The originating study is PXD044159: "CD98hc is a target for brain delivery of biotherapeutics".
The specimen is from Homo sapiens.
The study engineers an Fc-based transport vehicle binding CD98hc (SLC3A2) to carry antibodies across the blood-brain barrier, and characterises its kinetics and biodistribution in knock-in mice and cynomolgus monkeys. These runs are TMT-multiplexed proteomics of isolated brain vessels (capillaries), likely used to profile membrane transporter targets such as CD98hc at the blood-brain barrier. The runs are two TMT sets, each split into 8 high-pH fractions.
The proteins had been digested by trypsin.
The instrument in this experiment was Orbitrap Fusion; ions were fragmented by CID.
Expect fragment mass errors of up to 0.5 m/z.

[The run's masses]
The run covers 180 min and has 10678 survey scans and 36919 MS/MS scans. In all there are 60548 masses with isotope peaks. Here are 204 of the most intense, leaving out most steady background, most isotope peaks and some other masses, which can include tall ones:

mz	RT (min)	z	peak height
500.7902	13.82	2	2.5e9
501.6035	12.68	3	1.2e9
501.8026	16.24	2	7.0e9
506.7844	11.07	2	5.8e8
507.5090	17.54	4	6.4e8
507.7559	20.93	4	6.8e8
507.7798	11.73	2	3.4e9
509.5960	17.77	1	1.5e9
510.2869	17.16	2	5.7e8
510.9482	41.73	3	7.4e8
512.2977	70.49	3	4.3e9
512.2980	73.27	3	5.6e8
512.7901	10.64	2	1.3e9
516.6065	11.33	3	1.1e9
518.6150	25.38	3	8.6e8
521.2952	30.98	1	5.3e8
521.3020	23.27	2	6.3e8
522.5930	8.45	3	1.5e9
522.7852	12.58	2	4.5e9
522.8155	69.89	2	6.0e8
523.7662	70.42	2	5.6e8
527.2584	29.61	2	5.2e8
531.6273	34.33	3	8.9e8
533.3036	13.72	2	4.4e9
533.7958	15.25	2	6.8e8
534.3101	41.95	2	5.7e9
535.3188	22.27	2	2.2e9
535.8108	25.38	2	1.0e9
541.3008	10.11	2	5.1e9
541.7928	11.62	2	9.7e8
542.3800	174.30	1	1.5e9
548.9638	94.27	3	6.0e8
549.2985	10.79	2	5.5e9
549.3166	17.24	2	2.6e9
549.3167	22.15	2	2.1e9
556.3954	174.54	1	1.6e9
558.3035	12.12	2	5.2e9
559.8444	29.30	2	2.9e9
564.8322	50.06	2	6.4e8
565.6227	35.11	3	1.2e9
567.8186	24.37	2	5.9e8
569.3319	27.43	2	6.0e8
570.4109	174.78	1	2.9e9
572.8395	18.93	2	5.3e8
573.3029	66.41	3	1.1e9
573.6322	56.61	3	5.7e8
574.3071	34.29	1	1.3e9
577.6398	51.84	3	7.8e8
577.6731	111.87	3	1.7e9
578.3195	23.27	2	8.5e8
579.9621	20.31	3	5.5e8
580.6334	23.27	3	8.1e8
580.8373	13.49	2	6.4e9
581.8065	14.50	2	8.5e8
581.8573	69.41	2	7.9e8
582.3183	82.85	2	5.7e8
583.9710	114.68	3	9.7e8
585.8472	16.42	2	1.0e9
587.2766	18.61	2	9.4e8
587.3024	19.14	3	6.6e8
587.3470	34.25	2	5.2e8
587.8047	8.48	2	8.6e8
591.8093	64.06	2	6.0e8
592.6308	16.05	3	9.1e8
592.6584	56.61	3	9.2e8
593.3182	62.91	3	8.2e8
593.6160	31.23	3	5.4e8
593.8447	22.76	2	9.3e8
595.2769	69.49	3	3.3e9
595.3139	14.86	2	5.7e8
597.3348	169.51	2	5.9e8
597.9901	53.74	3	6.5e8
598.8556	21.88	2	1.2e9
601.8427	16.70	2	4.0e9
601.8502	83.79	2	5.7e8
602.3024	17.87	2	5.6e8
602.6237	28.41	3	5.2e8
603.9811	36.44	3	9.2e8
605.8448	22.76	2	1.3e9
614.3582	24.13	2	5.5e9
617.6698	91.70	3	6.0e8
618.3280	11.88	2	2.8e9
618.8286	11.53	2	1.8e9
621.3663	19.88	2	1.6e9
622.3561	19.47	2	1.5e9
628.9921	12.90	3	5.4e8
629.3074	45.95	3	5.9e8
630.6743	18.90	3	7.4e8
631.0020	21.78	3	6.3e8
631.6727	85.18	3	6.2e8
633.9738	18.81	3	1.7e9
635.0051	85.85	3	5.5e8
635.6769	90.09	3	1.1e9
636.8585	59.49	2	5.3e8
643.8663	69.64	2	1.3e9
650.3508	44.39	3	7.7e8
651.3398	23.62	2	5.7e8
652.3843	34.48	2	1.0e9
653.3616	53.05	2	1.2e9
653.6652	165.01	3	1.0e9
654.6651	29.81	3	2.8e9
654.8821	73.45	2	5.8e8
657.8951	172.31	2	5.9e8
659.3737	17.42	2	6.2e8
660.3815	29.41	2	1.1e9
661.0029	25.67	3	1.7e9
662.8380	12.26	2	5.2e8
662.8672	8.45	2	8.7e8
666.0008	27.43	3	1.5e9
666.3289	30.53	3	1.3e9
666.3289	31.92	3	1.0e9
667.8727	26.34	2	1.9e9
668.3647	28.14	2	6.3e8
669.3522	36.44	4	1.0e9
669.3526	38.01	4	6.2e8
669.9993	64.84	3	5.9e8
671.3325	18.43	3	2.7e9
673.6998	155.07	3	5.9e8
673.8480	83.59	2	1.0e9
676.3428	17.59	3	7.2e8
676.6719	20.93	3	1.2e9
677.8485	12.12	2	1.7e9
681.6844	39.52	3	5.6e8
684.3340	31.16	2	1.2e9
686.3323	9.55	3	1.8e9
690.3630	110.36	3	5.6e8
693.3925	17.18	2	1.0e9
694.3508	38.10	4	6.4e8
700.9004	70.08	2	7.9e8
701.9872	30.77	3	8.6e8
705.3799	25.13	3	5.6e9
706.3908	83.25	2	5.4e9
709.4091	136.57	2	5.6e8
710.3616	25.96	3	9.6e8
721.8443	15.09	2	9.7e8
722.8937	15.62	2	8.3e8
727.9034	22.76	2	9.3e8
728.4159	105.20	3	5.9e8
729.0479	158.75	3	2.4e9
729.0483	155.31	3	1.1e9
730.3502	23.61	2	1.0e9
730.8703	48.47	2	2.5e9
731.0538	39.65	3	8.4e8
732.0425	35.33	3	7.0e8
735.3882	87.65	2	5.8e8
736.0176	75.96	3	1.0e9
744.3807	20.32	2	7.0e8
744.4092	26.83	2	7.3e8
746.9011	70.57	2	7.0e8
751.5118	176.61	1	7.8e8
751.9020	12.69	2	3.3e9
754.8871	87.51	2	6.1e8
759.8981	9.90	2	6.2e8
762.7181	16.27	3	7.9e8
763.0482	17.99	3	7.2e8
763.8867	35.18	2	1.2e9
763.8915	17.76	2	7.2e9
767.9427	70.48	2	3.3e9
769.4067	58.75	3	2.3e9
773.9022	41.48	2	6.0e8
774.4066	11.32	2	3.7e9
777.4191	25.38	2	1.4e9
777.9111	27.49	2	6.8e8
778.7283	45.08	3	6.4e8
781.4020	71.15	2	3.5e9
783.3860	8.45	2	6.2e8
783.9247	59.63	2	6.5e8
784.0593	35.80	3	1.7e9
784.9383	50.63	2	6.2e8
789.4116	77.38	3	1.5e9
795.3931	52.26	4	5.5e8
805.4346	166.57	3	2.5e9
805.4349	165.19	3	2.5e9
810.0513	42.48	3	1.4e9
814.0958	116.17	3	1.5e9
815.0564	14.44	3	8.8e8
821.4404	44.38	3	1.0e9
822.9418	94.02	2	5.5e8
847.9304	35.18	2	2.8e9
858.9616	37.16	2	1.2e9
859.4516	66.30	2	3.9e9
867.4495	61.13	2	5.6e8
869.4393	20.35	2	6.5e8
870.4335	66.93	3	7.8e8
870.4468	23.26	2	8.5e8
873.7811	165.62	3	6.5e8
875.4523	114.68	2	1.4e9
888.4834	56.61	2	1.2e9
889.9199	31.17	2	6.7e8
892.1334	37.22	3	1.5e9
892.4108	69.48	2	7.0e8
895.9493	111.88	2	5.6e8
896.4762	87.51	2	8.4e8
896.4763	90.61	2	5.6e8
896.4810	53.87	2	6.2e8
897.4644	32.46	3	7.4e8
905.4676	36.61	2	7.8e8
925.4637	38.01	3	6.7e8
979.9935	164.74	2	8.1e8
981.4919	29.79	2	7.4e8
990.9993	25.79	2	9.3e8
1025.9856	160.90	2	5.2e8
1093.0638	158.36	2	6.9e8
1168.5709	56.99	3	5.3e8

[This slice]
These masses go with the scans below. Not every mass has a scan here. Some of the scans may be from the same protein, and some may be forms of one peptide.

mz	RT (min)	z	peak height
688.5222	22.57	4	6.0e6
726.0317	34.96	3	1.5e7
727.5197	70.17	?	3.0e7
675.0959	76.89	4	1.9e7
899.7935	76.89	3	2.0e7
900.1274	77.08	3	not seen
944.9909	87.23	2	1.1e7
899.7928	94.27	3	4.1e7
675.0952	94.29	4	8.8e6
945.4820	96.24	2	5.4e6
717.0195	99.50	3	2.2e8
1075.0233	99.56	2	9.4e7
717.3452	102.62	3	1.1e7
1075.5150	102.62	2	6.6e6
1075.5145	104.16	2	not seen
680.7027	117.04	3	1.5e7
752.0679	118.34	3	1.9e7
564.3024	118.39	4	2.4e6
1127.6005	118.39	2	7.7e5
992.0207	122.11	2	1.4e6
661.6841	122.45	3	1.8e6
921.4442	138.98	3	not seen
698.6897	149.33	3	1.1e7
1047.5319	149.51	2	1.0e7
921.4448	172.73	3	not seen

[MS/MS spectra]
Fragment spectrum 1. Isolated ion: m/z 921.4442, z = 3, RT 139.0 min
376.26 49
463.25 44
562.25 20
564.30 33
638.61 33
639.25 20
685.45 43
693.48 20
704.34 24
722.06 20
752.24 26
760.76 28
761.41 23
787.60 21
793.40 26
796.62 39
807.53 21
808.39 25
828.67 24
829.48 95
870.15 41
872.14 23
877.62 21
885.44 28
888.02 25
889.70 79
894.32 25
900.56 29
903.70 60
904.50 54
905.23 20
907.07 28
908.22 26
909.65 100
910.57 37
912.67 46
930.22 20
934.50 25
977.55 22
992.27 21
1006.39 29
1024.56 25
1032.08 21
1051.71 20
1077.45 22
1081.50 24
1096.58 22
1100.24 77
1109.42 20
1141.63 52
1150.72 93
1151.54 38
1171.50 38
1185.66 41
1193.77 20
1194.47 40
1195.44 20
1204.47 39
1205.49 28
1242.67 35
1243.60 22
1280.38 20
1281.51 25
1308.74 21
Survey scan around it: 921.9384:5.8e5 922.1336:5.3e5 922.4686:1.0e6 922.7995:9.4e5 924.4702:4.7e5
Fragment annotation: y1 = 376.26 | y2 = 463.25 | y3 = 564.30 | b12++ = 638.61 | y4 = 693.48 | b13++ = 704.34 | b14++ = 760.76 | b15-H2O++ = 787.60 | b15++ = 796.62 | y5 = 808.39 | b16++ = 870.15 | b9 = 1006.39 | y7 = 1024.56 | b10 = 1077.45 | b20++ = 1100.24 | b21-H2O++ = 1141.63 | b21++ = 1150.72 | y8 = 1171.50 | b22++ = 1194.47 | y9 = 1242.67 | y9 13C = 1243.60
Best match: DQLEAHIQAAQAMLAM[+15.9949]DTDETSK[+229.1629]
Probability: 98%
Competing matches: none found
From: Laminin subunit alpha-5 (LAMA5, O15230)

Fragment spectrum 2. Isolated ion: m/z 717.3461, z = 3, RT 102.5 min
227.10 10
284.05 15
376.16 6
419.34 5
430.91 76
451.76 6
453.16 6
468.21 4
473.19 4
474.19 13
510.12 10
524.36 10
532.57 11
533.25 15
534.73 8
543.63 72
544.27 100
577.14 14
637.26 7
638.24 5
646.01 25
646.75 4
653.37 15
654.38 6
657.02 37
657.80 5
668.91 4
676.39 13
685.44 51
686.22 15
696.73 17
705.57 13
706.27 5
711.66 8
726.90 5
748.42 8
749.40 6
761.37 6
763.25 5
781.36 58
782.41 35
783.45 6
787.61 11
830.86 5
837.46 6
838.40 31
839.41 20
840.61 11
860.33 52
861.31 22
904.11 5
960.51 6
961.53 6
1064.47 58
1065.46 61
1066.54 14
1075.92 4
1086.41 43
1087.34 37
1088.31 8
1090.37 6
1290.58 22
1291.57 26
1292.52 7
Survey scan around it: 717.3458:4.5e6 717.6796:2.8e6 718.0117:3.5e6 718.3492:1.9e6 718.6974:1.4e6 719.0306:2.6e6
Fragment annotation: y8++ = 430.91 | b6++ = 468.21 | y10-H2O++ = 534.73 | y10++ = 543.63 | y5 = 577.14 | b9++ = 646.01 | b3 = 653.37 | b3 13C = 654.38 | y12++ = 657.02 | y13-H2O++ = 676.39 | y13++ = 685.44 | y6 = 706.27 | p-H2O+++ = 711.66 | y7 = 763.25 | b4 = 781.36 | b4 13C = 782.41 | b12++ = 787.61 | b5 = 838.40 | b5 13C = 839.41 | y8 = 860.33 | y8 13C = 861.31 | b7 = 1064.47 | y10 = 1086.41 | y10 13C = 1087.34 | b9 = 1290.58
Best match: [+229.1629]-FYLQGPEPEPGQ[+0.9840]GTEDR
Probability: 98%
Competing matches: none found
From: Laminin subunit alpha-5 (LAMA5, O15230)

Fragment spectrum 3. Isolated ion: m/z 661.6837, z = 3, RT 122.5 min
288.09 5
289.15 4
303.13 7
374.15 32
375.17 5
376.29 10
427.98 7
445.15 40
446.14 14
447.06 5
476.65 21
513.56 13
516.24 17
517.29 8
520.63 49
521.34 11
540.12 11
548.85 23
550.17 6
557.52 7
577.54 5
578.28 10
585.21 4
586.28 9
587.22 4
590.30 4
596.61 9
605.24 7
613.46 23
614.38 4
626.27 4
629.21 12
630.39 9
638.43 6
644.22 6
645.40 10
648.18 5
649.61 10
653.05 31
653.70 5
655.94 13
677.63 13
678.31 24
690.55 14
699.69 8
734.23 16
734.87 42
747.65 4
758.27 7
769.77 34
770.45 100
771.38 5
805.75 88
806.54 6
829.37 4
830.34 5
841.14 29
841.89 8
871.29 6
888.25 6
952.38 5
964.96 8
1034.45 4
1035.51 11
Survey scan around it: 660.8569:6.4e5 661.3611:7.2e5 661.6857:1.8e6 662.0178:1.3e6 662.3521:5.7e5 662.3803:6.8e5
Fragment annotation: y2 = 303.13 | y3 = 374.15 | y3 13C = 375.17 | y4 = 445.15 | y4 13C = 446.14 | b9++ = 513.56 | y5 = 516.24 | b4 or y12++ = 586.28 | b11++ = 613.46 | y6 = 629.21 | p-H2O+++ = 655.94 | b12++ = 678.31 | b13++ = 734.23 | y15++ = 734.87 | y7 = 758.27 | b14++ = 769.77 | b15++ = 805.75 | y8 = 829.37 | b16++ = 841.14
Best match: [+229.1629]-DLGAPQ[+0.9840]AAAEAELAAAQR
Probability: 85%
Competing matches: none found
From: Laminin subunit alpha-5 (LAMA5, O15230)

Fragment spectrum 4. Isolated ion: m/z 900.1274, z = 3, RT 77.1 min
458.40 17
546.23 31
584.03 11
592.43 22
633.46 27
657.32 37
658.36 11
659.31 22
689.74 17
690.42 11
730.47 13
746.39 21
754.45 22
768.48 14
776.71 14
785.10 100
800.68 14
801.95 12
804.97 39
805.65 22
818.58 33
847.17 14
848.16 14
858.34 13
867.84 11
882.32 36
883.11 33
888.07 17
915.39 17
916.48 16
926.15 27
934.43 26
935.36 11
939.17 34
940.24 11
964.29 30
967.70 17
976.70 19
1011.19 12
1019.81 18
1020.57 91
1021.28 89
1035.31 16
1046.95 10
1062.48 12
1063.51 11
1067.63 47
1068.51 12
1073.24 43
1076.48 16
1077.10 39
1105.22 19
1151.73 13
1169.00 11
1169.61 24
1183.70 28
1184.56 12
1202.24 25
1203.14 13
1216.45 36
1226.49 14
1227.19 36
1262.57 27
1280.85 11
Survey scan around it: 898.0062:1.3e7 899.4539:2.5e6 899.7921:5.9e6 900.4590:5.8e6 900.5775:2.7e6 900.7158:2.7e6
Fragment annotation: y5 = 546.23 | b8++ = 584.03 | b9++ = 633.46 | y6 = 659.31 | y7 = 746.39 | b11++ = 754.45 | b12++ = 818.58 | b13++ = 882.32 | b14++ = 926.15 | y9 = 934.43 | y9 13C = 935.36 | b15++ = 976.70 | y10 = 1062.48 | b17-H2O++ = 1067.63 | b17++ = 1076.48 | b18++ = 1105.22 | b19++ = 1169.00 | b20++ = 1226.49 | b21++ = 1262.57
Best match: [+229.1629]-HETAQQLEVLEQQSTSLGQDAR selected as M+1
Probability: 85%
Competing matches: none found
From: Laminin subunit alpha-5 (LAMA5, O15230)

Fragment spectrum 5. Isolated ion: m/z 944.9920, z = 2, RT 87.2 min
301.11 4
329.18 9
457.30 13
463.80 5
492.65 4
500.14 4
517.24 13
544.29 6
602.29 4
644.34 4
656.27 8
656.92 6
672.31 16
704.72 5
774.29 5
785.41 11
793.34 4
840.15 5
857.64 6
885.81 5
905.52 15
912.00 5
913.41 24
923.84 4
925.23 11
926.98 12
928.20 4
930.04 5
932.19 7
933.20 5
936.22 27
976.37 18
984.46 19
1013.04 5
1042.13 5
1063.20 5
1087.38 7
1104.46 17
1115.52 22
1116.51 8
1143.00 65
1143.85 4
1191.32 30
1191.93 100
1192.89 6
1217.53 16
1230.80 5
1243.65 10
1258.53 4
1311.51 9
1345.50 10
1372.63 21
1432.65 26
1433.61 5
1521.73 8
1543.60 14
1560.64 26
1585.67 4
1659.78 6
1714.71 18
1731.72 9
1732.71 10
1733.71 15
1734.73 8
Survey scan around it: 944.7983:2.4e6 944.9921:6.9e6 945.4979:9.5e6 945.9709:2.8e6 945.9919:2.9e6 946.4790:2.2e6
Fragment annotation: a1 = 301.11 | b1 = 329.18 | b2 = 457.30 | y4-NH3 = 500.14 | y4 = 517.24 | b3 = 544.29 | a4 = 644.34 | b4 = 672.31 | y6 = 774.29 | b5 = 785.41 | y7 = 905.52 | b6 = 913.41 | p-H2O++ = 936.22 | y8 = 976.37 | b7 = 984.46 | y9-NH3 = 1087.38 | y9 = 1104.46 | b8 = 1115.52 | b8 13C = 1116.51 | y10 = 1217.53 | b9 = 1243.65 | y11 = 1345.50 | b10 = 1372.63 | y12 = 1432.65 | y12 13C = 1433.61 | y13-NH3 = 1543.60 | y13 = 1560.64 | b12 = 1585.67 | b13 = 1714.71
Best match: [+229.1629]-VQSQLQAMQENVER
Probability: 99%
Competing matches: none found
From: Laminin subunit alpha-5 (LAMA5, O15230)

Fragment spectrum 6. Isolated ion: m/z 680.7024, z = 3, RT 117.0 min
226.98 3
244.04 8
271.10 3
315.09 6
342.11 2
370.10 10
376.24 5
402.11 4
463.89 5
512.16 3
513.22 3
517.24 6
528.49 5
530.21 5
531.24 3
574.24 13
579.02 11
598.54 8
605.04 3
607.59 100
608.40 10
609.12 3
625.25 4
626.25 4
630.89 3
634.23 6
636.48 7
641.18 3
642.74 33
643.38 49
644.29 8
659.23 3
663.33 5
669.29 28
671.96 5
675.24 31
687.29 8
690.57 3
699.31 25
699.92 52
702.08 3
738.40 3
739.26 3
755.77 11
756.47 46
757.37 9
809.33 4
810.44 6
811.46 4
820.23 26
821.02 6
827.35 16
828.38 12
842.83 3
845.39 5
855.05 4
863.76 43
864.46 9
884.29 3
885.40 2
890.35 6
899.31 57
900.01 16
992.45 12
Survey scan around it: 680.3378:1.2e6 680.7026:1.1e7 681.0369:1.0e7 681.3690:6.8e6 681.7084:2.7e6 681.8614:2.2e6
Fragment annotation: b2 = 244.04 | b3 = 315.09 | y1 = 376.24 | b4 = 402.11 | b5 = 530.21 | y9++ = 579.02 | y10-H2O++ = 598.54 | y10++ = 607.59 | y17+++ or y11++ = 642.74 | y12++ = 699.31 | b7-H2O = 738.40 | y13++ = 755.77 | b7 = 756.47 | b7 13C = 757.37 | b8-NH3 = 810.44 | b8-NH3 13C = 811.46 | y14++ = 820.23 | b8 = 827.35 | y15++ = 863.76 | y16++ = 899.31
Best match: DQASQLLAGTEATLGHAK[+229.1629]
Probability: 99%
Competing matches: none found
From: Laminin subunit alpha-5 (LAMA5, O15230)

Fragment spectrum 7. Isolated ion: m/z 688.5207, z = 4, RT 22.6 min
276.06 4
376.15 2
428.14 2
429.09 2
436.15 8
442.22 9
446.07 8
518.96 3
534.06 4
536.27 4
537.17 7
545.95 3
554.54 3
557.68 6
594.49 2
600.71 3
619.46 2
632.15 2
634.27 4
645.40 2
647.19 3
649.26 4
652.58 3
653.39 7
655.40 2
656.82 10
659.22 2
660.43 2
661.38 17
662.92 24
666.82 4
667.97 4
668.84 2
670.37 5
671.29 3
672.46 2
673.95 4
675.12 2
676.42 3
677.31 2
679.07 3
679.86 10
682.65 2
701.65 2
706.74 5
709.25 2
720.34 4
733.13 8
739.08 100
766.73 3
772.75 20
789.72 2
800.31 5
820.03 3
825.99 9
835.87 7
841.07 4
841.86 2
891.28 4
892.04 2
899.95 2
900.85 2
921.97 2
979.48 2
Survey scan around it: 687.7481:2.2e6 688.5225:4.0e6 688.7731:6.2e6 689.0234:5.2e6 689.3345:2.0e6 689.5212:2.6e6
Fragment annotation: b2 = 276.06 | b3 = 436.15 | y2 = 536.27 | b4 = 537.17 | b5 = 634.27 | b11++ = 656.82 | y9++ = 662.92 | y10++ = 720.34 | y17+++ = 739.08 | y18+++ = 772.75 | y11++ = 800.31 | y19+++ = 825.99 | y12++ = 835.87 | y15++ = 979.48
Best match: C[+57.0215]DC[+57.0215]TPC[+57.0215]GTEAC[+57.0215]DPHSGHC[+57.0215]LC[+57.0215]K[+229.1629]
Probability: 99%
Competing matches: none found
From: Laminin subunit alpha-5 (LAMA5, O15230)

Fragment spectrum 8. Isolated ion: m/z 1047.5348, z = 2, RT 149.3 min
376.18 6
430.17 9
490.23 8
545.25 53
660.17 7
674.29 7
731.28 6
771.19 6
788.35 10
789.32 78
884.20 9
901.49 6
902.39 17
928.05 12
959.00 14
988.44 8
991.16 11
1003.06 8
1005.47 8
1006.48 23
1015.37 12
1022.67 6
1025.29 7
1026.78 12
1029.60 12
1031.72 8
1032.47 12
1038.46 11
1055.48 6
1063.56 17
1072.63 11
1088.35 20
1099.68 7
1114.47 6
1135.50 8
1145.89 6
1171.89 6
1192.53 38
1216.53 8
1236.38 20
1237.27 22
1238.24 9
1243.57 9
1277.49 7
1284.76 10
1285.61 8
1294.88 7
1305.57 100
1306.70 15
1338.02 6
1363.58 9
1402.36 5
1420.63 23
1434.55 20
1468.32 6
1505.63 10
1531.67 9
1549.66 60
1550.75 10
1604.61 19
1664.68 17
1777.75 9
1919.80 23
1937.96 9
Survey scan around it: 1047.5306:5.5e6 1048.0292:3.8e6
Fragment annotation: b2 = 430.17 | y4 = 490.23 | b3 = 545.25 | y6 = 660.17 | b4 = 674.29 | y7 = 731.28 | b5-H2O = 771.19 | b5 = 789.32 | b6 = 902.39 | y9-H2O = 988.44 | y9 = 1006.48 | p-H2O++ = 1038.46 | b8 = 1088.35 | y10 = 1135.50 | y11 = 1192.53 | b9 = 1216.53 | y12 = 1305.57 | y12 13C = 1306.70 | b10 = 1363.58 | y13 = 1420.63 | b11 = 1434.55 | b12 = 1505.63 | y14-H2O = 1531.67 | y14 = 1549.66 | y14 13C = 1550.75 | b13 = 1604.61 | y15 = 1664.68 | y16 = 1777.75 | b16 = 1919.80
Best match: [+229.1629]-SIDEDIGEQFAAVSLDR
Probability: 99%
Competing matches: none found
From: Laminin subunit alpha-5 (LAMA5, O15230)

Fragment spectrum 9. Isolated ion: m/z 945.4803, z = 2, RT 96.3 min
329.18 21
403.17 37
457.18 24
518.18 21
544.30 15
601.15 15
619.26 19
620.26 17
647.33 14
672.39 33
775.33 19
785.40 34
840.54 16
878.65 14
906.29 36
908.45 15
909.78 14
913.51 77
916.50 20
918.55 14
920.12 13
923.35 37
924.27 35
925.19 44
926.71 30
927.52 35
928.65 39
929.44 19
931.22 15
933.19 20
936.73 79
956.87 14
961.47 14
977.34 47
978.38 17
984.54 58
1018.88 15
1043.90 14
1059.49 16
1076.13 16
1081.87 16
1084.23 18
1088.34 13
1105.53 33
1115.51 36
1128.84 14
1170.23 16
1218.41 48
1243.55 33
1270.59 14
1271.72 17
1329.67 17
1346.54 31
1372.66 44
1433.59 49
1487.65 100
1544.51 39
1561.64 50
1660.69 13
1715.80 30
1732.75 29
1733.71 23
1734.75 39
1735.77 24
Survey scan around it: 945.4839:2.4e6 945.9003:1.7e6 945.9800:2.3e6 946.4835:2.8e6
Relative to scan 5, the neutral mass is about 0.98 Da heavier. The peaks in common include scan 5's b3, b4, b5, b6, b7, b8, b9 and b10.
Fragment annotation: b1 = 329.18 | y3 = 403.17 | b2 = 457.18 | y4 = 518.18 | b3 = 544.30 | y5 = 647.33 | b4 = 672.39 | y6 = 775.33 | b5 = 785.40 | y7 = 906.29 | b6 = 913.51 | p-H2O++ = 936.73 | y8 = 977.34 | y8 13C = 978.38 | b7 = 984.54 | y9-NH3 = 1088.34 | y9 = 1105.53 | b8 = 1115.51 | y10 = 1218.41 | b9 = 1243.55 | y11 = 1346.54 | b10 = 1372.66 | y12 = 1433.59 | b11 = 1487.65 | y13 = 1561.64 | b13 = 1715.80
Best match: [+229.1629]-VQSQLQAMQEN[+0.9840]VER
Probability: 99%
Competing matches: none found
From: Laminin subunit alpha-5 (LAMA5, O15230)

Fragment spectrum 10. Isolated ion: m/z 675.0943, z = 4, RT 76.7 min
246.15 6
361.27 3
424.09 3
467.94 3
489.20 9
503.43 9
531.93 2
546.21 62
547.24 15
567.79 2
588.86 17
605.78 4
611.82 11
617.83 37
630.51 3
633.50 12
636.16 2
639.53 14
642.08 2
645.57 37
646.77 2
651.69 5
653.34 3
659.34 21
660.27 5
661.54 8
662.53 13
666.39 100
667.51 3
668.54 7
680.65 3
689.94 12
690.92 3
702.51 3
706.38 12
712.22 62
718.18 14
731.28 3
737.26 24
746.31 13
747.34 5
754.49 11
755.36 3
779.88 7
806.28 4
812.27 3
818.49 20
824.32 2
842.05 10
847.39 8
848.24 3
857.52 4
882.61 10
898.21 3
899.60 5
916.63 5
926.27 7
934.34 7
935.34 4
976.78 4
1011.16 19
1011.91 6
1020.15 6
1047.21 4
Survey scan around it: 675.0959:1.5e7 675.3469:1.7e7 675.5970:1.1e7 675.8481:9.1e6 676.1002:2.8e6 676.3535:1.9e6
Fragment annotation: y2 = 246.15 | y3 = 361.27 | y4 = 489.20 | y5 = 546.21 | y5 13C = 547.24 | b9++ = 633.50 | y6 = 659.34 | b10++ = 689.94 | y7 = 746.31 | y7 13C = 747.34 | b11++ = 754.49 | b12++ = 818.49 | y8 = 847.39 | y8 13C = 848.24 | b13++ = 882.61 | y9 = 934.34 | y9 13C = 935.34 | b16-H2O++ = 1011.16 | b16++ = 1020.15
Best match: [+229.1629]-HETAQQLEVLEQQSTSLGQDAR
Probability: 99%
Competing matches: none found
From: Laminin subunit alpha-5 (LAMA5, O15230)

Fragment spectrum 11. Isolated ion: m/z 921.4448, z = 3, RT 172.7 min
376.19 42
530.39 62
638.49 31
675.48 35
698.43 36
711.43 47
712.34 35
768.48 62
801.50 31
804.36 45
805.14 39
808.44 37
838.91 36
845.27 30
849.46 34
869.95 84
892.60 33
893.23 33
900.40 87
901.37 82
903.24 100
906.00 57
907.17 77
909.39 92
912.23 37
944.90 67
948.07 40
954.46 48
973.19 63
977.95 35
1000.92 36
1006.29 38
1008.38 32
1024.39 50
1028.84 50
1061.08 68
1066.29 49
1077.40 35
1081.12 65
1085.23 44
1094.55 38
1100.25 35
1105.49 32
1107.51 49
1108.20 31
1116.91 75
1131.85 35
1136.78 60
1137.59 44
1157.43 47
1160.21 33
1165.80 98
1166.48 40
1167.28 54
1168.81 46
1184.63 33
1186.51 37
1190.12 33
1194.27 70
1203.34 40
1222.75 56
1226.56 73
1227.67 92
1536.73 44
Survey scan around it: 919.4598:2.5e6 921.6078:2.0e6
Same precursor as scan 1, but 34 min later. A modification may sit on another residue here, which would move the fragments between the two sites. Recurring here: scan 1's b9, b10, b16++, b20++, b22++, y1, y5 and y7.
Fragment annotation: y1 = 376.19 | b15++ = 804.36 | y5 = 808.44 | b16++ = 869.95 | y6 = 909.39 | b18++ = 977.95 | b9 = 1006.29 | y7 = 1024.39 | b10 = 1077.40 | b20++ = 1100.25 | b22++ = 1194.27 | y9 = 1226.56 | b14 = 1536.73
Best match: DQLEAHIQAAQAM[+15.9949]LAMDTDETSK[+229.1629]
Probability: 98%
Competing matches: none found
From: Laminin subunit alpha-5 (LAMA5, O15230)

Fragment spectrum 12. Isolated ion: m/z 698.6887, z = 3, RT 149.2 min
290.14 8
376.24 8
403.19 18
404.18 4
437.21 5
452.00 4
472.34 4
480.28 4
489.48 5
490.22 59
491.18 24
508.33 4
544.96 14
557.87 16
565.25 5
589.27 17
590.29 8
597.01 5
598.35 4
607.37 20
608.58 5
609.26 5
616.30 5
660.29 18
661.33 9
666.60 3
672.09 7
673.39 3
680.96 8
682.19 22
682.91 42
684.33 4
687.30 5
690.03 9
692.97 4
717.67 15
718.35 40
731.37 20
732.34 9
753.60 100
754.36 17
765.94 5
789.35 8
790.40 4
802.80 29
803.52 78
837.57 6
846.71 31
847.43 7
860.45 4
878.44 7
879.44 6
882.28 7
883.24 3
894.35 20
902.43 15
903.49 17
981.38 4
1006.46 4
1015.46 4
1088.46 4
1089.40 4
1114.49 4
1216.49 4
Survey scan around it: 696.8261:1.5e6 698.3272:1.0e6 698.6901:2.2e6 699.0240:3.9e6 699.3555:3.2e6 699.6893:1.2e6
Same neutral mass as scan 8, at another charge and at about the same time. Shared peaks include scan 8's b5, b6, b8, b9, y4, y6, y7 and y9.
Fragment annotation: y2 = 290.14 | y3 = 403.19 | y3 13C = 404.18 | y4 = 490.22 | y4 13C = 491.18 | b8++ = 544.96 | y5 = 589.27 | y5 13C = 590.29 | y11++ = 597.01 | y6 = 660.29 | y6 13C = 661.33 | b10-H2O++ = 673.39 | b10++ = 682.19 | b11++ = 718.35 | y7 = 731.37 | y7 13C = 732.34 | b12++ = 753.60 | b5 = 789.35 | b5 13C = 790.40 | b13++ = 802.80 | b14++ = 846.71 | y8-H2O = 860.45 | y8 = 878.44 | b6 = 902.43 | y9 = 1006.46 | b8 = 1088.46 | b9 = 1216.49
Best match: [+229.1629]-SIDEDIGEQFAAVSLDR
Probability: 99%
Competing matches: none found
From: Laminin subunit alpha-5 (LAMA5, O15230)

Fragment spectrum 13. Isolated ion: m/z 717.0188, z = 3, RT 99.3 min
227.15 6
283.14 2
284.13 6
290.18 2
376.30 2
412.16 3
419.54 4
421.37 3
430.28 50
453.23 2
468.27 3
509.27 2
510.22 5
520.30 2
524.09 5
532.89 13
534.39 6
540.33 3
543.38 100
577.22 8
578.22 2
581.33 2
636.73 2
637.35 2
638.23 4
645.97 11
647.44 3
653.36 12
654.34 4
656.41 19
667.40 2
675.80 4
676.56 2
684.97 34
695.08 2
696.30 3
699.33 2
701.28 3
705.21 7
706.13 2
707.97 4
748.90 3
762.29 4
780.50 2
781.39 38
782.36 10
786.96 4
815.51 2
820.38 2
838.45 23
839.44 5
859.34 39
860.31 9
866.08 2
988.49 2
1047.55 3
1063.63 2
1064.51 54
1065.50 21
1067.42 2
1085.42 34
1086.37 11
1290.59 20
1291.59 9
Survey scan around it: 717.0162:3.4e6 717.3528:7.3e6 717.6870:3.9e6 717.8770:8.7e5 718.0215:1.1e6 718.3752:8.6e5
Against scan 2, this peptide measures about 0.98 Da lighter. Recurring here: scan 2's b4, b5, b7, b9, b9++, y5, y10++ and y13++.
Fragment annotation: y8++ = 430.28 | b7++ = 532.89 | y10-H2O++ = 534.39 | b2 = 540.33 | y10++ = 543.38 | y5 = 577.22 | y5 13C = 578.22 | b9++ = 645.97 | b3 = 653.36 | b3 13C = 654.34 | y12++ = 656.41 | y13-H2O++ = 675.80 | y13++ = 684.97 | y6 = 705.21 | y6 13C = 706.13 | y14++ = 748.90 | y7 = 762.29 | b4 = 781.39 | b4 13C = 782.36 | b12++ = 786.96 | b5 = 838.45 | b5 13C = 839.44 | y8 = 859.34 | y8 13C = 860.31 | b7-NH3 = 1047.55 | b7 = 1064.51 | b7 13C = 1065.50 | y10-H2O = 1067.42 | y10 = 1085.42 | y10 13C = 1086.37 | b9 = 1290.59 | b9 13C = 1291.59
Best match: [+229.1629]-FYLQGPEPEPGQGTEDR
Probability: 99%
Competing matches: none found
From: Laminin subunit alpha-5 (LAMA5, O15230)

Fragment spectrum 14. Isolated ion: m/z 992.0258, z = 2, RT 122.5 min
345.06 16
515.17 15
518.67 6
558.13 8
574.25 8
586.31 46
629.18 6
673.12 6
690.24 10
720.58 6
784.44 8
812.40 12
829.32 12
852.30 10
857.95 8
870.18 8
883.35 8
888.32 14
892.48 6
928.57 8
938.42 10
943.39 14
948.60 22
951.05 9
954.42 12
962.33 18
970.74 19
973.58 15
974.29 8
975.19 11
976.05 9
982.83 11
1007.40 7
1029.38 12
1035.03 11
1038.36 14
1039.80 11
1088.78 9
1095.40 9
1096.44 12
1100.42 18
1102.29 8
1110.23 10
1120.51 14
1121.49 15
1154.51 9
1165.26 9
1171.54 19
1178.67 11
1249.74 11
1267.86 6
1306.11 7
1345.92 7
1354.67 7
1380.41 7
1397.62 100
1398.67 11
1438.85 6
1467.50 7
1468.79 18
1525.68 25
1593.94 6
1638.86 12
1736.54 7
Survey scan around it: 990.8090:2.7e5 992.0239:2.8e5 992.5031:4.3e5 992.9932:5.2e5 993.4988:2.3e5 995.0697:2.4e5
Fragment annotation: b1 = 345.06 | b3 = 515.17 | a4 = 558.13 | b4 = 586.31 | y6 = 629.18 | a6 = 784.44 | b6 = 812.40 | y8 = 829.32 | b7 = 883.35 | b8 = 954.42 | p-H2O++ = 982.83 | b9-H2O = 1007.40 | y10 = 1029.38 | y11 = 1100.42 | b10 = 1154.51 | y12 = 1171.54 | b12 = 1354.67 | y14 = 1397.62 | y14 13C = 1398.67 | b13 = 1467.50 | y15 = 1468.79 | y16 = 1525.68 | y17 = 1638.86
Best match: [+229.1629]-DLGAPQ[+0.9840]AAAEAELAAAQR
Probability: 98%
Competing matches: none found
From: Laminin subunit alpha-5 (LAMA5, O15230)

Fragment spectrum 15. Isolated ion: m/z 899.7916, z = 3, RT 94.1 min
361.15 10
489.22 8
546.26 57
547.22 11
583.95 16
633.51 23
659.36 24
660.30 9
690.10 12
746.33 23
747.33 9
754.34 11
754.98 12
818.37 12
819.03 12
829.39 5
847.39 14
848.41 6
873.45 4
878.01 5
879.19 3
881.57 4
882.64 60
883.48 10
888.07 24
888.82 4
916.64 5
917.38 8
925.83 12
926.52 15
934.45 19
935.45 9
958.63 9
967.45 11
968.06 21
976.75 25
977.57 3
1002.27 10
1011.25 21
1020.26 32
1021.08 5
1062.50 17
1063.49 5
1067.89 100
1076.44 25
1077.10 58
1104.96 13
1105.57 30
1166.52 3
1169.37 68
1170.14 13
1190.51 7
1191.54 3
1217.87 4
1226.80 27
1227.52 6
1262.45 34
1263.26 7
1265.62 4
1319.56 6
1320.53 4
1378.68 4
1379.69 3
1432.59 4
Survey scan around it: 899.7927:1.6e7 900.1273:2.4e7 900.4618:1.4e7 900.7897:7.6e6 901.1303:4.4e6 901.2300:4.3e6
Same neutral mass as scan 10, at another charge, but 17 min later. The peaks in common include that scan's b16++, y3, y4, y5, y6, y7, y8 and y9.
Fragment annotation: y3 = 361.15 | y4 = 489.22 | y5 = 546.26 | y5 13C = 547.22 | b8++ = 583.95 | b9++ = 633.51 | y6 = 659.36 | b10++ = 690.10 | y7 = 746.33 | y7 13C = 747.33 | b11++ = 754.34 | b12++ = 818.37 | y8-H2O = 829.39 | y8 = 847.39 | y8 13C = 848.41 | b13-H2O++ = 873.45 | b13++ = 882.64 | b14++ = 925.83 | y9 = 934.45 | y9 13C = 935.45 | b15-H2O++ = 967.45 | b15++ = 976.75 | b16++ = 1020.26 | y10 = 1062.50 | y10 13C = 1063.49 | b17-H2O++ or b17-NH3++ = 1067.89 | b17++ = 1076.44 | b18++ = 1104.96 | b19++ = 1169.37 | y11 = 1190.51 | y11 13C = 1191.54 | b20++ = 1226.80 | b21++ = 1262.45 | b9 = 1265.62 | y12 = 1319.56 | y12 13C = 1320.53 | b10 = 1378.68 | b10 13C = 1379.69 | y13 = 1432.59
Best match: [+229.1629]-HETAQQLEVLEQQSTSLGQDAR
Probability: 99%
Competing matches: none found
From: Laminin subunit alpha-5 (LAMA5, O15230)

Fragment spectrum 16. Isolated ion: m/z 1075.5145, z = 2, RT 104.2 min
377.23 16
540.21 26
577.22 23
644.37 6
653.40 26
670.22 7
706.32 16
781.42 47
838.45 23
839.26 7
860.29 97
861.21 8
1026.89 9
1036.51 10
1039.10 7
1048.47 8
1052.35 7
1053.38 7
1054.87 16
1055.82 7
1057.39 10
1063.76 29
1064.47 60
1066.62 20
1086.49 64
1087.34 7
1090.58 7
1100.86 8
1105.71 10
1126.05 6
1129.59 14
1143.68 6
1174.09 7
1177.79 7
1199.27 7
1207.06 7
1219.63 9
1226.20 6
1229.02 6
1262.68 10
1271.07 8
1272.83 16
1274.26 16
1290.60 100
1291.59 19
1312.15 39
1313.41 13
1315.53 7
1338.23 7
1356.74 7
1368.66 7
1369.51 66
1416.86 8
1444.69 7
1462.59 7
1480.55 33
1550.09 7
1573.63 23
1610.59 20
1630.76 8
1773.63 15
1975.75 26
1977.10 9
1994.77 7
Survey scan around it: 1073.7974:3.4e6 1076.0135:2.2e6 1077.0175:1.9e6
Same neutral mass as scan 2, in a different charge state, but 2 min later. The peaks in common include that scan's b4, b5, b7, b9, y5, y6, y8 and y10.
Fragment annotation: b1 = 377.23 | b2 = 540.21 | y5 = 577.22 | b3 = 653.40 | y6 = 706.32 | b4 = 781.42 | b5 = 838.45 | b5 13C = 839.26 | y8 = 860.29 | y8 13C = 861.21 | a7 = 1036.51 | b7 = 1064.47 | p-H2O++ = 1066.62 | y10 = 1086.49 | y10 13C = 1087.34 | b8-H2O = 1143.68 | a9 = 1262.68 | b9 = 1290.60 | b9 13C = 1291.59 | y12 = 1312.15 | y13 = 1369.51 | b11 = 1444.69 | y14-NH3 = 1480.55 | b12 = 1573.63 | y15 = 1610.59 | b13 = 1630.76 | y16 = 1773.63 | b16 = 1975.75
Best match: [+229.1629]-FYLQGPEPEPGQ[+0.9840]GTEDR
Probability: 99%
Competing matches: none found
From: Laminin subunit alpha-5 (LAMA5, O15230)

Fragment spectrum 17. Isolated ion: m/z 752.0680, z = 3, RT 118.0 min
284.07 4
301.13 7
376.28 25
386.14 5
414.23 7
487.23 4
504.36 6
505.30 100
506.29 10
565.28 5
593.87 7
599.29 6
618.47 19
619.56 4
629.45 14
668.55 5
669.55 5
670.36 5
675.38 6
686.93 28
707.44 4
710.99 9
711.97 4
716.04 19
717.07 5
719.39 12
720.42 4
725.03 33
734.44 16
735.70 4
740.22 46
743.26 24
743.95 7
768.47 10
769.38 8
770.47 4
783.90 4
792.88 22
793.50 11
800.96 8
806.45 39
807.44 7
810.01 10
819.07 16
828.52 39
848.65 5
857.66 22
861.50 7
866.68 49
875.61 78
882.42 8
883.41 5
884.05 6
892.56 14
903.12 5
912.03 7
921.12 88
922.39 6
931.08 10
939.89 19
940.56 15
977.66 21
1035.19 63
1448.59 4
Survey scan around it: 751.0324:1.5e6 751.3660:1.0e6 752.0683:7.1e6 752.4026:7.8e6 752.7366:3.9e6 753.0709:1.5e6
Fragment annotation: b3-NH3 = 284.07 | b3 = 301.13 | y1 = 376.28 | b4 = 414.23 | y2-H2O = 487.23 | y2 = 505.30 | y2 13C = 506.29 | y8++ = 565.28 | y9++ = 593.87 | b6 = 599.29 | y3 = 618.47 | y3 13C = 619.56 | y10++ = 629.45 | b7 = 670.36 | b14++ = 675.38 | y11++ = 686.93 | b15-H2O++ = 716.04 | y4 = 719.39 | y4 13C = 720.42 | b15++ = 725.03 | y12-H2O++ = 734.44 | y12++ = 743.26 | b16++ = 768.47 | b8 = 769.38 | b8 13C = 770.47 | y13-H2O++ = 783.90 | y13++ = 792.88 | y5 = 806.45 | y5 13C = 807.44 | b17-H2O++ = 810.01 | b17++ = 819.07 | y14++ = 828.52 | b18-H2O++ = 866.68 | b18++ = 875.61 | b9 = 882.42 | b9 13C = 883.41 | y15++ = 892.56 | y16-H2O++ = 912.03 | y16++ = 921.12 | b19-H2O++ = 931.08 | b19++ = 939.89 | y17++ = 977.66 | y18++ = 1035.19 | b15 = 1448.59
Best match: GQDLGQAVLDAGHSVSTLEK[+229.1629]
Probability: 99%
Competing matches: none found
From: Laminin subunit alpha-5 (LAMA5, O15230)

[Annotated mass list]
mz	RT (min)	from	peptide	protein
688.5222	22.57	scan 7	C[+57.0215]DC[+57.0215]TPC[+57.0215]GTEAC[+57.0215]DPHSGHC[+57.0215]LC[+57.0215]K[+229.1629]	LAMA5
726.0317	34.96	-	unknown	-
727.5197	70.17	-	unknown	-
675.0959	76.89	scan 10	[+229.1629]-HETAQQLEVLEQQSTSLGQDAR	LAMA5
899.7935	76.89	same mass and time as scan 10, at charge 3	[+229.1629]-HETAQQLEVLEQQSTSLGQDAR	LAMA5
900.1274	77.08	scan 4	[+229.1629]-HETAQQLEVLEQQSTSLGQDAR selected as M+1	LAMA5
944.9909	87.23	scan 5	[+229.1629]-VQSQLQAMQENVER	LAMA5
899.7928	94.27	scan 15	[+229.1629]-HETAQQLEVLEQQSTSLGQDAR	LAMA5
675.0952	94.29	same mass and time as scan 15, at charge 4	[+229.1629]-HETAQQLEVLEQQSTSLGQDAR	LAMA5
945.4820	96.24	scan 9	[+229.1629]-VQSQLQAMQEN[+0.9840]VER	LAMA5
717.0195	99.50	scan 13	[+229.1629]-FYLQGPEPEPGQGTEDR	LAMA5
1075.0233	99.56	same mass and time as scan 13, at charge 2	[+229.1629]-FYLQGPEPEPGQGTEDR	LAMA5
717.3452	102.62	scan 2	[+229.1629]-FYLQGPEPEPGQ[+0.9840]GTEDR	LAMA5
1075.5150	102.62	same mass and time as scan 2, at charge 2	[+229.1629]-FYLQGPEPEPGQ[+0.9840]GTEDR	LAMA5
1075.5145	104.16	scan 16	[+229.1629]-FYLQGPEPEPGQ[+0.9840]GTEDR	LAMA5
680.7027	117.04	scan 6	DQASQLLAGTEATLGHAK[+229.1629]	LAMA5
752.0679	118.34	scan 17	GQDLGQAVLDAGHSVSTLEK[+229.1629]	LAMA5
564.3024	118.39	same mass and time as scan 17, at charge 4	GQDLGQAVLDAGHSVSTLEK[+229.1629]	LAMA5
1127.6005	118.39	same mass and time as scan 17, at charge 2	GQDLGQAVLDAGHSVSTLEK[+229.1629]	LAMA5
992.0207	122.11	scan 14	[+229.1629]-DLGAPQ[+0.9840]AAAEAELAAAQR	LAMA5
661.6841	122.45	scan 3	[+229.1629]-DLGAPQ[+0.9840]AAAEAELAAAQR	LAMA5
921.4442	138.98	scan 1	DQLEAHIQAAQAMLAM[+15.9949]DTDETSK[+229.1629]	LAMA5
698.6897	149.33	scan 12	[+229.1629]-SIDEDIGEQFAAVSLDR	LAMA5
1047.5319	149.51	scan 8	[+229.1629]-SIDEDIGEQFAAVSLDR	LAMA5
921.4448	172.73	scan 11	DQLEAHIQAAQAM[+15.9949]LAMDTDETSK[+229.1629]	LAMA5

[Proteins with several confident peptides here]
- Scans 1, 2, 3, 4, 5, 6, 7, 8, 9, 10, 11, 12, 13, 14, 15, 16 and 17: 9 peptides of Laminin subunit alpha-5 (LAMA5, O15230). These scans cover residues 2023-2043, 2227-2248, 2259-2276, 2330-2347, 2605-2627, 2646-2659, 2669-2688, 2764-2780 and 2819-2835 of its 3695 residues.